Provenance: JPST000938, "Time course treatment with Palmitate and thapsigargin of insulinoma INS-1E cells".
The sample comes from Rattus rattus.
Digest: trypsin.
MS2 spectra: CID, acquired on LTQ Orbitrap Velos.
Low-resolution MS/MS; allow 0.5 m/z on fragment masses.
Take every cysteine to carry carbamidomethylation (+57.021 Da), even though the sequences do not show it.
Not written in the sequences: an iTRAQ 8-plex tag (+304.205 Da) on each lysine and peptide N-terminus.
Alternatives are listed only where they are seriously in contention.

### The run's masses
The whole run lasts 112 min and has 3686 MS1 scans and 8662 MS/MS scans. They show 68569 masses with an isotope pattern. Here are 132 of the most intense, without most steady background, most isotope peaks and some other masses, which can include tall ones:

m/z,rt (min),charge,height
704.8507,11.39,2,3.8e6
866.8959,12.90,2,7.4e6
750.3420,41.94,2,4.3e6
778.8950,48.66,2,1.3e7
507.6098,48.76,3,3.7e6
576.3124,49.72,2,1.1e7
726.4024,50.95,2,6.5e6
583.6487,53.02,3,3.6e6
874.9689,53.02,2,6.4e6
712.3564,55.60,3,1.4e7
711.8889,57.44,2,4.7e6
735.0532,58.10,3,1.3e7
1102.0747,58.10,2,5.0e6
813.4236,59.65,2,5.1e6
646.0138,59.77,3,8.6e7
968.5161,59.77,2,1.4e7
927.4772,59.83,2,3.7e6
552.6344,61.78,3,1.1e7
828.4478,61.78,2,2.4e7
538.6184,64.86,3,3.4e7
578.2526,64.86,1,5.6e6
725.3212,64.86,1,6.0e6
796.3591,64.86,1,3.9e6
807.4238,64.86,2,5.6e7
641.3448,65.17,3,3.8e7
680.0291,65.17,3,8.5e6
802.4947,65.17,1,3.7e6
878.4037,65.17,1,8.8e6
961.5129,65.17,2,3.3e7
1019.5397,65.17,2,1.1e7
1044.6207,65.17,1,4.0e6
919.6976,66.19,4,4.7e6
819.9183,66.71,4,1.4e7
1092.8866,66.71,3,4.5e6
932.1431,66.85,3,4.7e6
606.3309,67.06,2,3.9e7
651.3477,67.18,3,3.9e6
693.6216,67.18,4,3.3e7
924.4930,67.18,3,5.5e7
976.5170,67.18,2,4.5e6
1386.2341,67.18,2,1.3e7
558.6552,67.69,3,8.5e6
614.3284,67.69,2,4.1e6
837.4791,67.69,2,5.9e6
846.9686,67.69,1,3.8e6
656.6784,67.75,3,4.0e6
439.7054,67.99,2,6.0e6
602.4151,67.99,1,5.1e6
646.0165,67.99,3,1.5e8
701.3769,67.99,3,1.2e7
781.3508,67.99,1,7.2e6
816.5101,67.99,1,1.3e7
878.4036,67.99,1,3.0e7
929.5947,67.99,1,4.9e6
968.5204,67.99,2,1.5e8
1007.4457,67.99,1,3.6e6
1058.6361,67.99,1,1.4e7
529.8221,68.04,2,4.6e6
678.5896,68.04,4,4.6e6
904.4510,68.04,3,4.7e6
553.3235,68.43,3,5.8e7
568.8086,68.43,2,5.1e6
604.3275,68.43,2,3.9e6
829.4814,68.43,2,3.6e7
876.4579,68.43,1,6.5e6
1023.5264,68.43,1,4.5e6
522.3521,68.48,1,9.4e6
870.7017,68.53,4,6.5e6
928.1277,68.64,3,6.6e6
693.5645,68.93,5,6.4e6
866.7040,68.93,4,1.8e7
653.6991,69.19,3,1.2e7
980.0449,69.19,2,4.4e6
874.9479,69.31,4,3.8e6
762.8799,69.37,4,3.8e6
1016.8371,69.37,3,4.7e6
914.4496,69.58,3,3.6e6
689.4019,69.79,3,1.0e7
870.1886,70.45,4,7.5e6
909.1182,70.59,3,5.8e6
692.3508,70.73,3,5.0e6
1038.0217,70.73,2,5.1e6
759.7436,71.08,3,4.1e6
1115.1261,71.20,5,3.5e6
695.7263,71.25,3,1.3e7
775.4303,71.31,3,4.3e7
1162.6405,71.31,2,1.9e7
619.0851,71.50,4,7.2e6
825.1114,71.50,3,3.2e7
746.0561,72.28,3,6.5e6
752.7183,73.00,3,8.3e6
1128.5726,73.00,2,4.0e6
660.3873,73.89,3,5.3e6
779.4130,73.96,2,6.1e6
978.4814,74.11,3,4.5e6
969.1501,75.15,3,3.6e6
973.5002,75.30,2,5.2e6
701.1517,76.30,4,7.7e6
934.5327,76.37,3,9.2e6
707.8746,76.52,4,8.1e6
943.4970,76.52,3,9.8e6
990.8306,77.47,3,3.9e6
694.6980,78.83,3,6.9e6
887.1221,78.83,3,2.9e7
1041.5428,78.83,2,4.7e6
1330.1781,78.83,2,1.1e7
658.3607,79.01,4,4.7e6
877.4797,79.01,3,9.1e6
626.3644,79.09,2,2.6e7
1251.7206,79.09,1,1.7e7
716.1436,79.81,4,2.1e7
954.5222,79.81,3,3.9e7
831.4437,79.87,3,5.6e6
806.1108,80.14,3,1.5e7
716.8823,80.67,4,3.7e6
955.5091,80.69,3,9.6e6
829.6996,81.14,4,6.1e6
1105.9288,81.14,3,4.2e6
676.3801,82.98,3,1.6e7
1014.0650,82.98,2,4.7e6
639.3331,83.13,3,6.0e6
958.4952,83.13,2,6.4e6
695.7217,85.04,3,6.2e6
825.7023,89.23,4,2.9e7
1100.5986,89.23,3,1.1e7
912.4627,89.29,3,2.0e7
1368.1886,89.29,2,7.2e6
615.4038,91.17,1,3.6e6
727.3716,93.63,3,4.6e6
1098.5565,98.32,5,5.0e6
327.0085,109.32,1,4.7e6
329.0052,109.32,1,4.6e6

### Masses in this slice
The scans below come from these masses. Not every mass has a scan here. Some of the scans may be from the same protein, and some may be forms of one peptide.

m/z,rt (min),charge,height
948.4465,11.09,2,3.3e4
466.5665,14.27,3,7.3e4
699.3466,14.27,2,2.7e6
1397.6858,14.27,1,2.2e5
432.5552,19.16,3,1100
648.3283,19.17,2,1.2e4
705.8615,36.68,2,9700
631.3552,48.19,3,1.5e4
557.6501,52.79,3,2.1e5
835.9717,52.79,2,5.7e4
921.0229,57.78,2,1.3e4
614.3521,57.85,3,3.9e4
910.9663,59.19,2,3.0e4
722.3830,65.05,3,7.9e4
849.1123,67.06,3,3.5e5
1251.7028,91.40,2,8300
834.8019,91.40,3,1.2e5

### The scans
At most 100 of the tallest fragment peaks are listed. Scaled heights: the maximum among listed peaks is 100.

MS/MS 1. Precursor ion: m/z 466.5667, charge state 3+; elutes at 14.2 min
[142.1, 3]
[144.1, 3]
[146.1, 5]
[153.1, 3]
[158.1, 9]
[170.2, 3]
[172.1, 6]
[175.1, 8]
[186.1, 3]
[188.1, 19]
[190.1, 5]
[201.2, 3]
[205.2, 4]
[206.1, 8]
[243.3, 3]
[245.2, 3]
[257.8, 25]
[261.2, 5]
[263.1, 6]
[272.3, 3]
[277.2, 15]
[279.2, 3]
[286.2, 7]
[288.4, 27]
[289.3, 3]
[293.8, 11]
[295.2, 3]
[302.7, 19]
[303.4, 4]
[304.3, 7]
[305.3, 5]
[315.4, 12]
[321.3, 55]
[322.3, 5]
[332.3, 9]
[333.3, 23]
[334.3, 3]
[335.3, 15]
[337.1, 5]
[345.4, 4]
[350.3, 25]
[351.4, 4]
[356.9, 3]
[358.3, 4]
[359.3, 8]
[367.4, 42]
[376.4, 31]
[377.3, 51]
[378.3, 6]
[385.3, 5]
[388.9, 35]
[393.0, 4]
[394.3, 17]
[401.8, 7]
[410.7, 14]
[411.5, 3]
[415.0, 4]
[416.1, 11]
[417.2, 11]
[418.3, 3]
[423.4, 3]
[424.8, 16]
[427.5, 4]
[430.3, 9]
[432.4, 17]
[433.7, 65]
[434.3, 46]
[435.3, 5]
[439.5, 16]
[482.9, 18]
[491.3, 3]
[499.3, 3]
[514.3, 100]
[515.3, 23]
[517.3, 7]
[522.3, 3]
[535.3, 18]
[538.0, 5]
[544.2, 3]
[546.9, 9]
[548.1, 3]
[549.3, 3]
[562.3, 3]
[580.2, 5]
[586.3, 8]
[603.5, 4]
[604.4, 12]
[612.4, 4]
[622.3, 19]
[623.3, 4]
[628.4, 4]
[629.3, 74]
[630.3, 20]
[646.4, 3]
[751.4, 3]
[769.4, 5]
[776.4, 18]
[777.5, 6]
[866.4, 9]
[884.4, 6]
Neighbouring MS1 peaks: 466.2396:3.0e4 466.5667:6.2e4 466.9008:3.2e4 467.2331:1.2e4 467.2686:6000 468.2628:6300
Labelled peaks:
- 158.1: y1-NH3
- 175.1: y1
- 257.8: y4++
- 315.4: y5++
- 376.4: b4-H2O++
- 388.9: y6++
- 432.4: y7++
- 433.7: b5-H2O++
- 434.3: b1
- 435.3: b1 iso1
- 482.9: y8++
- 514.3: y4
- 515.3: y4 iso1
- 517.3: b2-H2O
- 535.3: b2
- 546.9: b7-H2O++
- 604.4: b3-H2O
- 622.3: b3
- 623.3: b3 iso1
- 629.3: y5
- 630.3: y5 iso1
- 769.4: b4
- 776.4: y6
- 777.5: y6 iso1
- 884.4: b5
Top candidate: ETSM(ox)DPELR
Assignment confidence: 99%
Source protein: Sepiapterin reductase (Spr, P18297, Rattus norvegicus)

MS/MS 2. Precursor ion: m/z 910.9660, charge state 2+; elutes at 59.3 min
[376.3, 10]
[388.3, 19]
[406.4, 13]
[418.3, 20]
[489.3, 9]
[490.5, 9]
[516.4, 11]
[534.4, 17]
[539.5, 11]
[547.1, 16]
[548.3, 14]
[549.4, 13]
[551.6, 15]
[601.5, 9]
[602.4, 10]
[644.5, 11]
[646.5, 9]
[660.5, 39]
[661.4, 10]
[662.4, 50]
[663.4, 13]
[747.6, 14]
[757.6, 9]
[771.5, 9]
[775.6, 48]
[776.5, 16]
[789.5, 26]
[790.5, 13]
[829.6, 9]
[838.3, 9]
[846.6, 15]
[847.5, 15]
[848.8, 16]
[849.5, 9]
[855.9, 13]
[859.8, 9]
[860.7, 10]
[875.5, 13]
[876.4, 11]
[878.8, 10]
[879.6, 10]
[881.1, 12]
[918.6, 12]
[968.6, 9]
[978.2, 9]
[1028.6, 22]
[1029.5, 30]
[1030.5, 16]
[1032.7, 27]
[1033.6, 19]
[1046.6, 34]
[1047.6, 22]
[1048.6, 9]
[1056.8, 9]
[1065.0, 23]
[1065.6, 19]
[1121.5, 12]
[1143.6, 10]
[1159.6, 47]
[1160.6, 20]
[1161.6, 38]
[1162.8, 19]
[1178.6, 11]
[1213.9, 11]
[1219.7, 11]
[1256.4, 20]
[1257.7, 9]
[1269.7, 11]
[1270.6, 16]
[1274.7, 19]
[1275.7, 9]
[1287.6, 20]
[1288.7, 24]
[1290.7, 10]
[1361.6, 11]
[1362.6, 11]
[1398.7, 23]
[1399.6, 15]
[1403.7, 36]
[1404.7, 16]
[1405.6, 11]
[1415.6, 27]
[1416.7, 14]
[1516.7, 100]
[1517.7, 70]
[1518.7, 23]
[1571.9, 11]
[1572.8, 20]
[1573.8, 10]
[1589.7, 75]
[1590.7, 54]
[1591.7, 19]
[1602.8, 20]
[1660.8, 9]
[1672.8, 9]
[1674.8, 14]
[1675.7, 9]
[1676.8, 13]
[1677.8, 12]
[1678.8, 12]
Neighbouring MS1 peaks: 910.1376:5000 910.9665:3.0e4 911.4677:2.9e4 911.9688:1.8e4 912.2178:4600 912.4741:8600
Labelled peaks:
- 406.4: b1
- 418.3: y4
- 516.4: b2-H2O
- 534.4: b2
- 547.1: y5
- 644.5: b3-H2O or y11++
- 660.5: y6
- 661.4: y6 iso1
- 662.4: b3
- 663.4: b3 iso1
- 747.6: a4
- 757.6: b4-H2O
- 775.6: b4
- 776.5: b4 iso1
- 789.5: y7
- 790.5: y7 iso1
- 875.5: a5
- 918.6: y8
- 1032.7: b6
- 1033.6: b6 iso1
- 1046.6: y9
- 1047.6: y9 iso1
- 1143.6: b7-H2O
- 1159.6: y10
- 1160.6: y10 iso1
- 1161.6: b7
- 1162.8: b7 iso1
- 1257.7: b8-NH3
- 1269.7: y11-H2O
- 1274.7: b8
- 1275.7: b8 iso1
- 1287.6: y11
- 1398.7: y12-NH3
- 1399.6: y12-NH3 iso1
- 1403.7: b9
- 1404.7: b9 iso1
- 1415.6: y12
- 1416.7: y12 iso1
- 1571.9: b11-H2O
- 1572.8: b11-NH3
- 1573.8: b11-NH3 iso1
- 1589.7: b11
- 1590.7: b11 iso1
Top candidate: TQQIQEELEADGR
Assignment confidence: 99%
Source protein: Trichoplein keratin filament-binding protein (Tchp, D3ZY42, Rattus norvegicus)

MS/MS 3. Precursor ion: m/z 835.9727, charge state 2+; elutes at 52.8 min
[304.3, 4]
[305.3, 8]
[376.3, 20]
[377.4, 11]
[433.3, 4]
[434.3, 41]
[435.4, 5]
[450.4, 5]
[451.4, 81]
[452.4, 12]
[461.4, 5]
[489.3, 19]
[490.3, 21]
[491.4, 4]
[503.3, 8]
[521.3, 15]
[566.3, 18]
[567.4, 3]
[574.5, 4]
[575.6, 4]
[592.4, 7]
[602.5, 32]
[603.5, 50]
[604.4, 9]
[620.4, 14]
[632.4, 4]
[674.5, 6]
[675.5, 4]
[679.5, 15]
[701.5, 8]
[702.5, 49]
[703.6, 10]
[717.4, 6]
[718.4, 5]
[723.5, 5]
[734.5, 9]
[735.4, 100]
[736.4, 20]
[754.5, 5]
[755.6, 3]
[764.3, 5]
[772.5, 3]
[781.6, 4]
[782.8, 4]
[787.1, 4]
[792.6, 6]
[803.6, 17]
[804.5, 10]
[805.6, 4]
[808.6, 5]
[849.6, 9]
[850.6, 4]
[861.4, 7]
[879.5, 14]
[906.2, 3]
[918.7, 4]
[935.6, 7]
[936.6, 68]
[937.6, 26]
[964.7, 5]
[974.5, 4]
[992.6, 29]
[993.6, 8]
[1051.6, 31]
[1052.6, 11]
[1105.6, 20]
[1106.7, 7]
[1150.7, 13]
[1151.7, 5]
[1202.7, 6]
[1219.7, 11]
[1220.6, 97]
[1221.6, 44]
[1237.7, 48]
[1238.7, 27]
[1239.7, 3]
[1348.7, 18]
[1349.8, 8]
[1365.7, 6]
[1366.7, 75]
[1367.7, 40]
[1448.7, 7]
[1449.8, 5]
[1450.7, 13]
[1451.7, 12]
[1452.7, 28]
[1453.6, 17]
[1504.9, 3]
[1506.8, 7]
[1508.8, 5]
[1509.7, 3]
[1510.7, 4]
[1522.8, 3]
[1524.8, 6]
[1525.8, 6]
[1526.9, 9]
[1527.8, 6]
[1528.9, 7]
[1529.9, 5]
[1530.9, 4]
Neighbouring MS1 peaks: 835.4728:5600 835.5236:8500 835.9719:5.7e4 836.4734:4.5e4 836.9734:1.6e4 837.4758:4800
Labelled peaks:
- 433.3: y1-H2O
- 434.3: b1
- 435.4: b1 iso1
- 451.4: y1
- 452.4: y1 iso1
- 503.3: b2-H2O
- 521.3: b2
- 566.3: y2
- 567.4: y2 iso1
- 592.4: a3
- 602.5: b3-H2O
- 620.4: b3
- 679.5: y3
- 717.4: b4-H2O
- 735.4: b4
- 736.4: b4 iso1
- 792.6: y4
- 849.6: y5
- 850.6: y5 iso1
- 861.4: b6-H2O
- 879.5: b6
- 936.6: y6
- 937.6: y6 iso1
- 974.5: b7-H2O
- 992.6: b7
- 993.6: b7 iso1
- 1051.6: y7
- 1052.6: y7 iso1
- 1105.6: b8
- 1106.7: b8 iso1
- 1150.7: y8
- 1151.7: y8 iso1
- 1202.7: b9-H2O
- 1219.7: y9-H2O
- 1220.6: b9
- 1221.6: b9 iso1
- 1237.7: y9
- 1238.7: y9 iso1
Top candidate: ESVDSGLLDK
Assignment confidence: 99%
Source protein: Sorting nexin 19 (Snx19, D3ZXB9, Rattus norvegicus)

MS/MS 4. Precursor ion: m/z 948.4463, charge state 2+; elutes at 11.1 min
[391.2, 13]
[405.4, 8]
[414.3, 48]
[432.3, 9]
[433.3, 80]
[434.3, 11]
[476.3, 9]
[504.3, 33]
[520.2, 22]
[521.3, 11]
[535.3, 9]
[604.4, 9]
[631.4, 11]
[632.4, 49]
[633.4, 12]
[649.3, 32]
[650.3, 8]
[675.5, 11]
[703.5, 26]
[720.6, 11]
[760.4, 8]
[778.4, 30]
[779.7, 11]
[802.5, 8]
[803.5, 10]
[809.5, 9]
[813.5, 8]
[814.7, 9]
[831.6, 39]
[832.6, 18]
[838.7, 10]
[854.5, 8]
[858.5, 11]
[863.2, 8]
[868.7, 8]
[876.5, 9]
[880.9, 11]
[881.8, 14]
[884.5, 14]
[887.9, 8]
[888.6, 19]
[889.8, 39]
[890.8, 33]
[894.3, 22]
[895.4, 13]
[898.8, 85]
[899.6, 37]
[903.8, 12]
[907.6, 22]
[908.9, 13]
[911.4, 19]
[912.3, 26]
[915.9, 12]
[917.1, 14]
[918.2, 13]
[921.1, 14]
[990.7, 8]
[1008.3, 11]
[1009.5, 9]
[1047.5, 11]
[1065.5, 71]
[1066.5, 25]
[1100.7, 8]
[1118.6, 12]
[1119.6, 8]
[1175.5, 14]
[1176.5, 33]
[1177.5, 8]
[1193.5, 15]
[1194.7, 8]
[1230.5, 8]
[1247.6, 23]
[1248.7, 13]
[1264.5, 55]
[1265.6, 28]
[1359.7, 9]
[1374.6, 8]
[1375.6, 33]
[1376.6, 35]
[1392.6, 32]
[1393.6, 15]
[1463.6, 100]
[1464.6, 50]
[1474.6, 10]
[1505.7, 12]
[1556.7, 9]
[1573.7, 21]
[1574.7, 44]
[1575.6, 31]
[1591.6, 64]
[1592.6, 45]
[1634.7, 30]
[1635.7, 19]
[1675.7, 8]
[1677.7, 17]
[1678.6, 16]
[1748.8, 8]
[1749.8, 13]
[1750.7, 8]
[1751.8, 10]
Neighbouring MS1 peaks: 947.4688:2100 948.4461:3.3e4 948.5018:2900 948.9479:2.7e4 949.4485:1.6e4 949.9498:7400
Labelled peaks:
- 391.2: y3
- 433.3: b1
- 434.3: b1 iso1
- 476.3: a2
- 504.3: b2
- 520.2: y4
- 604.4: a3
- 632.4: b3
- 633.4: b3 iso1
- 649.3: y5
- 650.3: y5 iso1
- 675.5: a4
- 703.5: b4
- 778.4: y6
- 803.5: a5
- 813.5: b5-H2O
- 831.6: b5
- 832.6: b5 iso1
- 888.6: b6
- 1008.3: y8
- 1065.5: y9
- 1066.5: y9 iso1
- 1100.7: b8-H2O
- 1118.6: b8
- 1119.6: b8 iso1
- 1175.5: y10-H2O
- 1193.5: y10
- 1194.7: y10 iso1
- 1230.5: b9-NH3
- 1247.6: b9
- 1248.7: b9 iso1
- 1264.5: y11
- 1265.6: y11 iso1
- 1359.7: b10-NH3
- 1374.6: y12-H2O
- 1375.6: y12-NH3
- 1376.6: b10
- 1392.6: y12
- 1393.6: y12 iso1
- 1463.6: y13
- 1464.6: y13 iso1
- 1505.7: b11
- 1634.7: b12
- 1635.7: b12 iso1
Top candidate: QAQAQGTEEEEESR
Assignment confidence: 99%
Source protein: DnaJ homolog subfamily C member 17 (Dnajc17, D3ZSC8, Rattus norvegicus)

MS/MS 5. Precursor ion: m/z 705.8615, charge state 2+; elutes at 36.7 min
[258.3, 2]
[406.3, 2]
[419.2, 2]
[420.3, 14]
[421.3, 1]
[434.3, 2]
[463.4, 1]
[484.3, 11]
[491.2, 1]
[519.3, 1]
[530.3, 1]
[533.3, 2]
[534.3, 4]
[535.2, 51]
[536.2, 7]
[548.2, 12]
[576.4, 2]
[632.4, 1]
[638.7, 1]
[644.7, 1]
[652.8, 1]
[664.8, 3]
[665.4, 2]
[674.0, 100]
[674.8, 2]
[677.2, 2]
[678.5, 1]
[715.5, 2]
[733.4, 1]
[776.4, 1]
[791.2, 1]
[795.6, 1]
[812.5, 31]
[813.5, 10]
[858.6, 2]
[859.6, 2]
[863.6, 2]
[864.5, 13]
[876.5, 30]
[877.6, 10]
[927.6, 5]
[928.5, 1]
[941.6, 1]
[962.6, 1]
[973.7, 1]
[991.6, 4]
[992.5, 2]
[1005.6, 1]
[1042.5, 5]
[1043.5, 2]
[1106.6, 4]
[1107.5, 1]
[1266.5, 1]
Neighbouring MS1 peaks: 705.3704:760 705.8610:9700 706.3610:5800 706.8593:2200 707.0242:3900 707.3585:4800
Labelled peaks:
- 420.3: b1
- 421.3: b1 iso1
- 535.2: b2
- 536.2: b2 iso1
- 858.6: y8-H2O
- 864.5: a5
- 876.5: y8
- 877.6: y8 iso1
- 991.6: y9
- 992.5: y9 iso1
Top candidate: DDPM(ox)LLSSGR
Assignment confidence: 99%
Source protein: Protein-L-isoaspartate(D-aspartate) O-methyltransferase (Pcmt1, P22062, Rattus norvegicus)

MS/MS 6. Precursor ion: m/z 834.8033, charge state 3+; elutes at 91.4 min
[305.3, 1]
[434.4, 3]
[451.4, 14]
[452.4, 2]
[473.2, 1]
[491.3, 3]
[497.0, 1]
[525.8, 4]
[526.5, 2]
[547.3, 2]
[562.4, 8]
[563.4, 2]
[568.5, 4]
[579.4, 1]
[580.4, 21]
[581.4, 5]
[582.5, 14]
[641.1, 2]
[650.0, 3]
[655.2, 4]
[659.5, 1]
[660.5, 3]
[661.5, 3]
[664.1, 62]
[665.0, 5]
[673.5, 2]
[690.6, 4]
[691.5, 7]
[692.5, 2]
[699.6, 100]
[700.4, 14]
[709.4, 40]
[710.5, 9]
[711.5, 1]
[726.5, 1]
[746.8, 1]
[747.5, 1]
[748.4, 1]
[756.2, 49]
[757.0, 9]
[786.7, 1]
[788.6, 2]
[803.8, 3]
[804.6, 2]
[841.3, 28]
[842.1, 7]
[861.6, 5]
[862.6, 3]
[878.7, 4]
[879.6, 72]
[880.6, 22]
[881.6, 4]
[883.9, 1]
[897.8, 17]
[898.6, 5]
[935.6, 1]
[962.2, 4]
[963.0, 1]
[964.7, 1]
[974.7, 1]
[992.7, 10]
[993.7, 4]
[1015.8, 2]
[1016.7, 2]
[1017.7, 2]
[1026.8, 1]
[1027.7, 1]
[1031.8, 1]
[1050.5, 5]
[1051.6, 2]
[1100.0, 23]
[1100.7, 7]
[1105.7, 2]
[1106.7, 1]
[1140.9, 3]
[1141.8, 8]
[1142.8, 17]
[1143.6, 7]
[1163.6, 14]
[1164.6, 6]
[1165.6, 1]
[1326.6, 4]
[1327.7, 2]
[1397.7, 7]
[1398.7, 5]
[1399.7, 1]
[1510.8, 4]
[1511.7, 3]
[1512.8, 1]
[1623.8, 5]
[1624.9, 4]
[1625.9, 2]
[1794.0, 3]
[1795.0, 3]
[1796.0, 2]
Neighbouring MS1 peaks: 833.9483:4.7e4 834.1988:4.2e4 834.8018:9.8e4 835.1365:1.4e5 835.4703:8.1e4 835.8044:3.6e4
Labelled peaks:
- 451.4: y1
- 452.4: y1 iso1
- 547.3: b2
- 562.4: y2-H2O
- 563.4: y2-H2O iso1
- 580.4: y2
- 581.4: y2 iso1
- 582.5: b7++
- 660.5: b3
- 664.1: b8++
- 690.6: b9-H2O++
- 691.5: y3-H2O
- 692.5: y3-H2O iso1
- 699.6: b9++
- 709.4: y3
- 710.5: y3 iso1
- 756.2: b10++
- 841.3: b12++
- 861.6: y5-H2O
- 879.6: y5
- 880.6: y5 iso1
- 897.8: b13++
- 935.6: b5
- 962.2: b14++
- 992.7: y6
- 993.7: y6 iso1
- 1050.5: b6
- 1051.6: b6 iso1
- 1163.6: b7
- 1164.6: b7 iso1
- 1326.6: b8
- 1327.7: b8 iso1
- 1397.7: b9
- 1398.7: b9 iso1
- 1510.8: b10
- 1511.7: b10 iso1
- 1623.8: b11
- 1624.9: b11 iso1
- 1794.0: b13
- 1795.0: b13 iso1
Top candidate: ELLQM(ox)DLYALLGIEEK
Assignment confidence: 99%
Source protein: DnaJ homolog subfamily C member 17 (Dnajc17, D3ZSC8, Rattus norvegicus)

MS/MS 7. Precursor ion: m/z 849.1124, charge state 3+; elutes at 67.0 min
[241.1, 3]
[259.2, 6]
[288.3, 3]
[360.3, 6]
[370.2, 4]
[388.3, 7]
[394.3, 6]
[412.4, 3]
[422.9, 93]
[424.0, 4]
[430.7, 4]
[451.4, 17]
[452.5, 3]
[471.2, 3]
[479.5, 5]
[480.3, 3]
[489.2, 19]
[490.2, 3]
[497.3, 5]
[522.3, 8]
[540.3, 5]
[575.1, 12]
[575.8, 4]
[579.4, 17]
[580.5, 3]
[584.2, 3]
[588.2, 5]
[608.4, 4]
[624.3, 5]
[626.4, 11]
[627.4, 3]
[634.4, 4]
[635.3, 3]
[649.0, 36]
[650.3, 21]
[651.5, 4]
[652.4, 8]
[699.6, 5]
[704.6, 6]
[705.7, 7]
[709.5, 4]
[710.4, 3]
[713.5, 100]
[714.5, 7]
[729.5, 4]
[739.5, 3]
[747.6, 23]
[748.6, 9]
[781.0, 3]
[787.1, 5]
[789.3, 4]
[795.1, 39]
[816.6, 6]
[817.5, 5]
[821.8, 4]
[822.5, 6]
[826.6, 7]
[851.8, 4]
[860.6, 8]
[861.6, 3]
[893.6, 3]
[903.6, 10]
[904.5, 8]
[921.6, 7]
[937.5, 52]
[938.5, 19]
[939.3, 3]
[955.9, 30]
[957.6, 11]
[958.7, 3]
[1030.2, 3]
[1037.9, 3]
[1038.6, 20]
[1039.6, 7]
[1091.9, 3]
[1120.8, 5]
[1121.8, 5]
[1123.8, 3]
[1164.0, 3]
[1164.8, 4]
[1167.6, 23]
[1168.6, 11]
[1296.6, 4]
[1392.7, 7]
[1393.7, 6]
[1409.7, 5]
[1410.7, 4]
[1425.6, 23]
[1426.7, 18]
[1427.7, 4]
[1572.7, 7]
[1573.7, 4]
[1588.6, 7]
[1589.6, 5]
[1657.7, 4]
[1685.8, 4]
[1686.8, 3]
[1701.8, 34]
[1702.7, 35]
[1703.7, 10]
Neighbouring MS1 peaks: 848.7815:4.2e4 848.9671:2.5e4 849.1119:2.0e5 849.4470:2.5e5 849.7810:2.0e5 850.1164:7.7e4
Labelled peaks: -
Top candidate: no confident match

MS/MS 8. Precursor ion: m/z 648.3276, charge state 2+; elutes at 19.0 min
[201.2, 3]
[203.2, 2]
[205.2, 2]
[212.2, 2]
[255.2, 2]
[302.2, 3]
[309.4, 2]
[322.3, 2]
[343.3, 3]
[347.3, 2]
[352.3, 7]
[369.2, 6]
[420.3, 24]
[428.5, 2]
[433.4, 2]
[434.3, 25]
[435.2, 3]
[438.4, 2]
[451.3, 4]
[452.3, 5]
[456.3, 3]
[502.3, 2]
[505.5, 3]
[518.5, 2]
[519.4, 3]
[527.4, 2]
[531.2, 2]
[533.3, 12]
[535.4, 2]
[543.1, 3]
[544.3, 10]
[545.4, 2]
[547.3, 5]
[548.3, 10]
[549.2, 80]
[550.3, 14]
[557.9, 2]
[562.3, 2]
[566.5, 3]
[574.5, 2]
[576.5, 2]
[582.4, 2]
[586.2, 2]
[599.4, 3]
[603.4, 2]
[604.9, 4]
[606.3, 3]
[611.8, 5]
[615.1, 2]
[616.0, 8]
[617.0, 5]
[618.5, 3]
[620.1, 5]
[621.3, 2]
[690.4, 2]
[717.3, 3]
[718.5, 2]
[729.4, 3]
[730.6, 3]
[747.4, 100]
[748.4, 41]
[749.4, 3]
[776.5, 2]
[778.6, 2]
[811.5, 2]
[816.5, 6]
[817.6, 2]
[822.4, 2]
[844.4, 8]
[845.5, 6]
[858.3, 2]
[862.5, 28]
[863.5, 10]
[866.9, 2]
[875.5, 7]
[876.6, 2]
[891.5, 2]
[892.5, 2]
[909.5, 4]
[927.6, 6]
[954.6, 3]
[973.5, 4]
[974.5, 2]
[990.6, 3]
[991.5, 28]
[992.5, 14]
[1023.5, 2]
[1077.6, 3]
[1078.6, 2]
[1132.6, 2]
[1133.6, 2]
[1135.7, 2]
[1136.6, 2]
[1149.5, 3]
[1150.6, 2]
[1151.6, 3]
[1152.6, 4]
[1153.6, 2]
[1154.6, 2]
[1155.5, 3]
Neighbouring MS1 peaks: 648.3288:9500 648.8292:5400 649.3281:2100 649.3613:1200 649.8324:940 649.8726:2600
Labelled peaks:
- 352.3: y3-NH3
- 369.2: y3
- 434.3: b1
- 435.2: b1 iso1
- 456.3: y4
- 549.2: b2
- 550.3: b2 iso1
- 606.3: b3
- 690.4: y6
- 729.4: y7-H2O
- 747.4: y7
- 748.4: y7 iso1
- 822.4: b5-H2O
- 844.4: y8-H2O
- 862.5: y8
- 863.5: y8 iso1
- 909.5: b6-H2O
- 927.6: b6
Top candidate: EN(deam)GFSSPPR
Assignment confidence: 99%
Source protein: DNA topoisomerase 1 (Top1, Q9WUL0, Rattus norvegicus)

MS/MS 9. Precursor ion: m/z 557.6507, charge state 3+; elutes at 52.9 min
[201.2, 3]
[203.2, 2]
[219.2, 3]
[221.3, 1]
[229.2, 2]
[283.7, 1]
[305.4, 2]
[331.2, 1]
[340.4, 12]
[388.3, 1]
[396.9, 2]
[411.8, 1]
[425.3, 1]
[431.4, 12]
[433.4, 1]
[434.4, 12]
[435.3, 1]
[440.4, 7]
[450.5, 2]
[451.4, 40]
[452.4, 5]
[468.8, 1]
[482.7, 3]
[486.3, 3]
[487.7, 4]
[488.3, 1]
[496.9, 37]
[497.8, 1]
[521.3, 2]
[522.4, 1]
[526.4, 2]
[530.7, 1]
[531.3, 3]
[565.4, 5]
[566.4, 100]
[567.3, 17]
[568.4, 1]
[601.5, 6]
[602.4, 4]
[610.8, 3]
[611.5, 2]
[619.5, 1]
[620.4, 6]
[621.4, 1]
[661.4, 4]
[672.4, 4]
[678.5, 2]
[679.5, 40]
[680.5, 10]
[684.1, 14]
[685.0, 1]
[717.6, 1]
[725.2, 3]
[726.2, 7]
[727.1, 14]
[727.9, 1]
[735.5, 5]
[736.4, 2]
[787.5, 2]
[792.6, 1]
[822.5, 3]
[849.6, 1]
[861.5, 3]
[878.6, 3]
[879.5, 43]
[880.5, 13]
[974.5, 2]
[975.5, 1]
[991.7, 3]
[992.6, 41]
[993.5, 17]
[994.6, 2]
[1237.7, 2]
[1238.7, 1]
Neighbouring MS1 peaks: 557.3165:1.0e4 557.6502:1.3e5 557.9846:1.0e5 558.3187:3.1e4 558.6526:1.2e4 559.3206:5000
Same neutral mass as scan 3, at another charge and at about the same time. Recurring here: that scan's b4, b6, b7, y1, y2, y3, y5 and y9.
Labelled peaks:
- 340.4: y3++
- 431.4: b6-H2O++
- 434.4: b1
- 435.3: b1 iso1
- 440.4: b6++
- 451.4: y1
- 452.4: y1 iso1
- 496.9: b7++
- 521.3: b2
- 566.4: y2
- 567.3: y2 iso1
- 620.4: b3
- 621.4: b3 iso1
- 661.4: y3-H2O
- 679.5: y3
- 680.5: y3 iso1
- 735.5: b4
- 736.4: b4 iso1
- 822.5: b5
- 849.6: y5
- 861.5: b6-H2O
- 879.5: b6
- 880.5: b6 iso1
- 992.6: b7
- 993.5: b7 iso1
- 1237.7: y9
- 1238.7: y9 iso1
Top candidate: ESVDSGLLDK
Assignment confidence: 99%
Source protein: Sorting nexin 19 (Snx19, D3ZXB9, Rattus norvegicus)

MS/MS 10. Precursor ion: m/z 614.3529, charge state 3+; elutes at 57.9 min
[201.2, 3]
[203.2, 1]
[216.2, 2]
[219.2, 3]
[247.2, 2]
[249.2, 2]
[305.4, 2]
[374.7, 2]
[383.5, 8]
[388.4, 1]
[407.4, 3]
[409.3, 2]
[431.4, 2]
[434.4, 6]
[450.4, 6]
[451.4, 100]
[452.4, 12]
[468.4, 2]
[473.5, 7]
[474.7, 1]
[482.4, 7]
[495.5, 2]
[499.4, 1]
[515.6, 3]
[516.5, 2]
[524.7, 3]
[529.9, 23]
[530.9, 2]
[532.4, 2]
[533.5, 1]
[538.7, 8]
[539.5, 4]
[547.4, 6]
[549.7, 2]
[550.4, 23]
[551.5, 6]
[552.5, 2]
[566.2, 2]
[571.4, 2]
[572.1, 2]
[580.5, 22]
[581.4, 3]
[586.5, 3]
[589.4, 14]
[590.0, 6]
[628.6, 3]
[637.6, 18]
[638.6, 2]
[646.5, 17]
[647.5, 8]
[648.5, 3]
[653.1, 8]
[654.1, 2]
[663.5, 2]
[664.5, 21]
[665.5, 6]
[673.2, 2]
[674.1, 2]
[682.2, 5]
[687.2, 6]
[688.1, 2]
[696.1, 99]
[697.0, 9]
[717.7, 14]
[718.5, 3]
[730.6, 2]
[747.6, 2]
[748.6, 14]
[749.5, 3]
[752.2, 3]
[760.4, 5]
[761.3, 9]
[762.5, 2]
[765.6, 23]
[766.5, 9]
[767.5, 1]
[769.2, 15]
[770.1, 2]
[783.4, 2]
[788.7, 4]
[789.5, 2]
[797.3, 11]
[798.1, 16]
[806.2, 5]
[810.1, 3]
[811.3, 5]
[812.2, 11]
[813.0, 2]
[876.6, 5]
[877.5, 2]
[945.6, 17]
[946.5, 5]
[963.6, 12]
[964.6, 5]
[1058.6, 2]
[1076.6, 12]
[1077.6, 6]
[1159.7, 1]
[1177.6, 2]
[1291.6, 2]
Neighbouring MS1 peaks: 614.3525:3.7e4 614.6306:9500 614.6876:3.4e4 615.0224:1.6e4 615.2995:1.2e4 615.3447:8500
Labelled peaks:
- 451.4: y1
- 452.4: y1 iso1
- 482.4: b6++
- 529.9: b7-H2O++
- 538.7: b7++
- 547.4: b2
- 550.4: y2
- 551.5: y2 iso1
- 580.5: b8-H2O++
- 589.4: b8++ or y8-H2O++
- 637.6: b9-H2O++
- 646.5: b3 or b9++
- 664.5: y3
- 665.5: y3 iso1
- 696.1: b10++
- 748.6: y4-NH3
- 749.5: y4-NH3 iso1
- 765.6: y4
- 766.5: y4 iso1
- 876.6: b5
- 877.5: b5 iso1
- 945.6: b6-H2O
- 946.5: b6-H2O iso1
- 963.6: b6
- 964.6: b6 iso1
- 1076.6: b7
- 1077.6: b7 iso1
Top candidate: ELVDDSITNVK
Assignment confidence: 99%
Source protein: Protein-L-isoaspartate(D-aspartate) O-methyltransferase (Pcmt1, P22062, Rattus norvegicus)

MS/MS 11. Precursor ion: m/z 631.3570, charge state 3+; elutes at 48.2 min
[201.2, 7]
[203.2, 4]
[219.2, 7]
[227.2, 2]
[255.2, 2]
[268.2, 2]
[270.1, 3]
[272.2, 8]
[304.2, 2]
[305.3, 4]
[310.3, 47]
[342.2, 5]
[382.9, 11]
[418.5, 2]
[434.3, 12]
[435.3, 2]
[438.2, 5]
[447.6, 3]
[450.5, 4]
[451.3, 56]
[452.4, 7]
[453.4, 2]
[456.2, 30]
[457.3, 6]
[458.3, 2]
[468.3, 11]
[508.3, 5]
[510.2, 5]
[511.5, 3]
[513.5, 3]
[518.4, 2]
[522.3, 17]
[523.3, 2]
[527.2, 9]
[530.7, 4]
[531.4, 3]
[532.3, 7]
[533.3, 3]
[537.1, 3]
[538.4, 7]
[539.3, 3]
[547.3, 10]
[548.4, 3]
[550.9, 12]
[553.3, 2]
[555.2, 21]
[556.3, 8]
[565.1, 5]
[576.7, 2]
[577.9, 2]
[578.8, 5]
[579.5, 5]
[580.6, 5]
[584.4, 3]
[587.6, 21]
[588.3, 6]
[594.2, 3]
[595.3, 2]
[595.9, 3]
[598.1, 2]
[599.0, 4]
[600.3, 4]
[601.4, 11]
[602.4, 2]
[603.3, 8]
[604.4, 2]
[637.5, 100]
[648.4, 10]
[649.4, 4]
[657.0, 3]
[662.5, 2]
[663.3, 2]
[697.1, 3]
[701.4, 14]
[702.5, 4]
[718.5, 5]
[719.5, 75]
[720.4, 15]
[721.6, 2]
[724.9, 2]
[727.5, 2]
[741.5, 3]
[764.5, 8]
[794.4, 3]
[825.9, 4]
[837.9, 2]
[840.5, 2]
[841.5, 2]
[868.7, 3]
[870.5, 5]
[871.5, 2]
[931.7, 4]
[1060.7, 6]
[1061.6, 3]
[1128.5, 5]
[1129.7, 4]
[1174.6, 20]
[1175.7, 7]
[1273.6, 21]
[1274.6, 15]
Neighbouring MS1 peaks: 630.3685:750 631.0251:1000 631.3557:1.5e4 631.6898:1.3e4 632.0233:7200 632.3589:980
Labelled peaks:
- 310.3: y3++
- 434.3: b1
- 435.3: b1 iso1
- 451.3: y1
- 452.4: y1 iso1
- 522.3: y2
- 523.3: y2 iso1
- 547.3: b2
- 548.4: b2 iso1
- 587.6: y8++ or b8++
- 601.4: y3-H2O
- 637.5: b9++
- 648.4: b3
- 649.4: b3 iso1
- 701.4: b4-H2O or y4-NH3
- 718.5: y4
- 719.5: b4
- 720.4: b4 iso1
- 931.7: b6
- 1060.7: b7
- 1061.6: b7 iso1
- 1174.6: b8
- 1175.7: b8 iso1
- 1273.6: b9
- 1274.6: b9 iso1
Top candidate: ELTAPDENVPAK
Assignment confidence: 99%
Source protein: DNA topoisomerase 1 (Top1, Q9WUL0, Rattus norvegicus)

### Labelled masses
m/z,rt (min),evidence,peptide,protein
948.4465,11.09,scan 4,QAQAQGTEEEEESR,Dnajc17
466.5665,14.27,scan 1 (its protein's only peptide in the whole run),ETSM(ox)DPELR,Spr (rests on one peptide)
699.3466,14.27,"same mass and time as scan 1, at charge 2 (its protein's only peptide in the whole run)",ETSM(ox)DPELR,Spr (rests on one peptide)
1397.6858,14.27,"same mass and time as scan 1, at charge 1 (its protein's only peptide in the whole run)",ETSM(ox)DPELR,Spr (rests on one peptide)
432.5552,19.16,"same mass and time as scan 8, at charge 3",EN(deam)GFSSPPR,Top1
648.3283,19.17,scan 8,EN(deam)GFSSPPR,Top1
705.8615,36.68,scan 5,DDPM(ox)LLSSGR,Pcmt1
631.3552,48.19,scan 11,ELTAPDENVPAK,Top1
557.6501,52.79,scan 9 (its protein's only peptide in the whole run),ESVDSGLLDK,Snx19 (rests on one peptide)
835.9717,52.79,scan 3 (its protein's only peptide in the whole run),ESVDSGLLDK,Snx19 (rests on one peptide)
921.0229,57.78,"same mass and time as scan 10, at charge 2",ELVDDSITNVK,Pcmt1
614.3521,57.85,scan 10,ELVDDSITNVK,Pcmt1
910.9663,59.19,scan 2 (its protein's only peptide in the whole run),TQQIQEELEADGR,Tchp (rests on one peptide)
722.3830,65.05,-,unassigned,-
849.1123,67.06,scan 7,unassigned,-
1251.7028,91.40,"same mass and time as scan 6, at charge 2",ELLQM(ox)DLYALLGIEEK,Dnajc17
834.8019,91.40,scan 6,ELLQM(ox)DLYALLGIEEK,Dnajc17

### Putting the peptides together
- Scans 4 and 6: 2 peptides of DnaJ homolog subfamily C member 17 (Dnajc17, D3ZSC8, Rattus norvegicus). These scans cover residues 6-21 and 106-119 of its 303 residues.
- Scans 5 and 10: 2 peptides of Protein-L-isoaspartate(D-aspartate) O-methyltransferase (Pcmt1, P22062, Rattus norvegicus). These scans cover residues 114-124 and 126-135 of its 227 residues.
- Scans 8 and 11: 2 peptides of DNA topoisomerase 1 (Top1, Q9WUL0, Rattus norvegicus). These scans cover residues 109-117 and 606-617 of its 767 residues.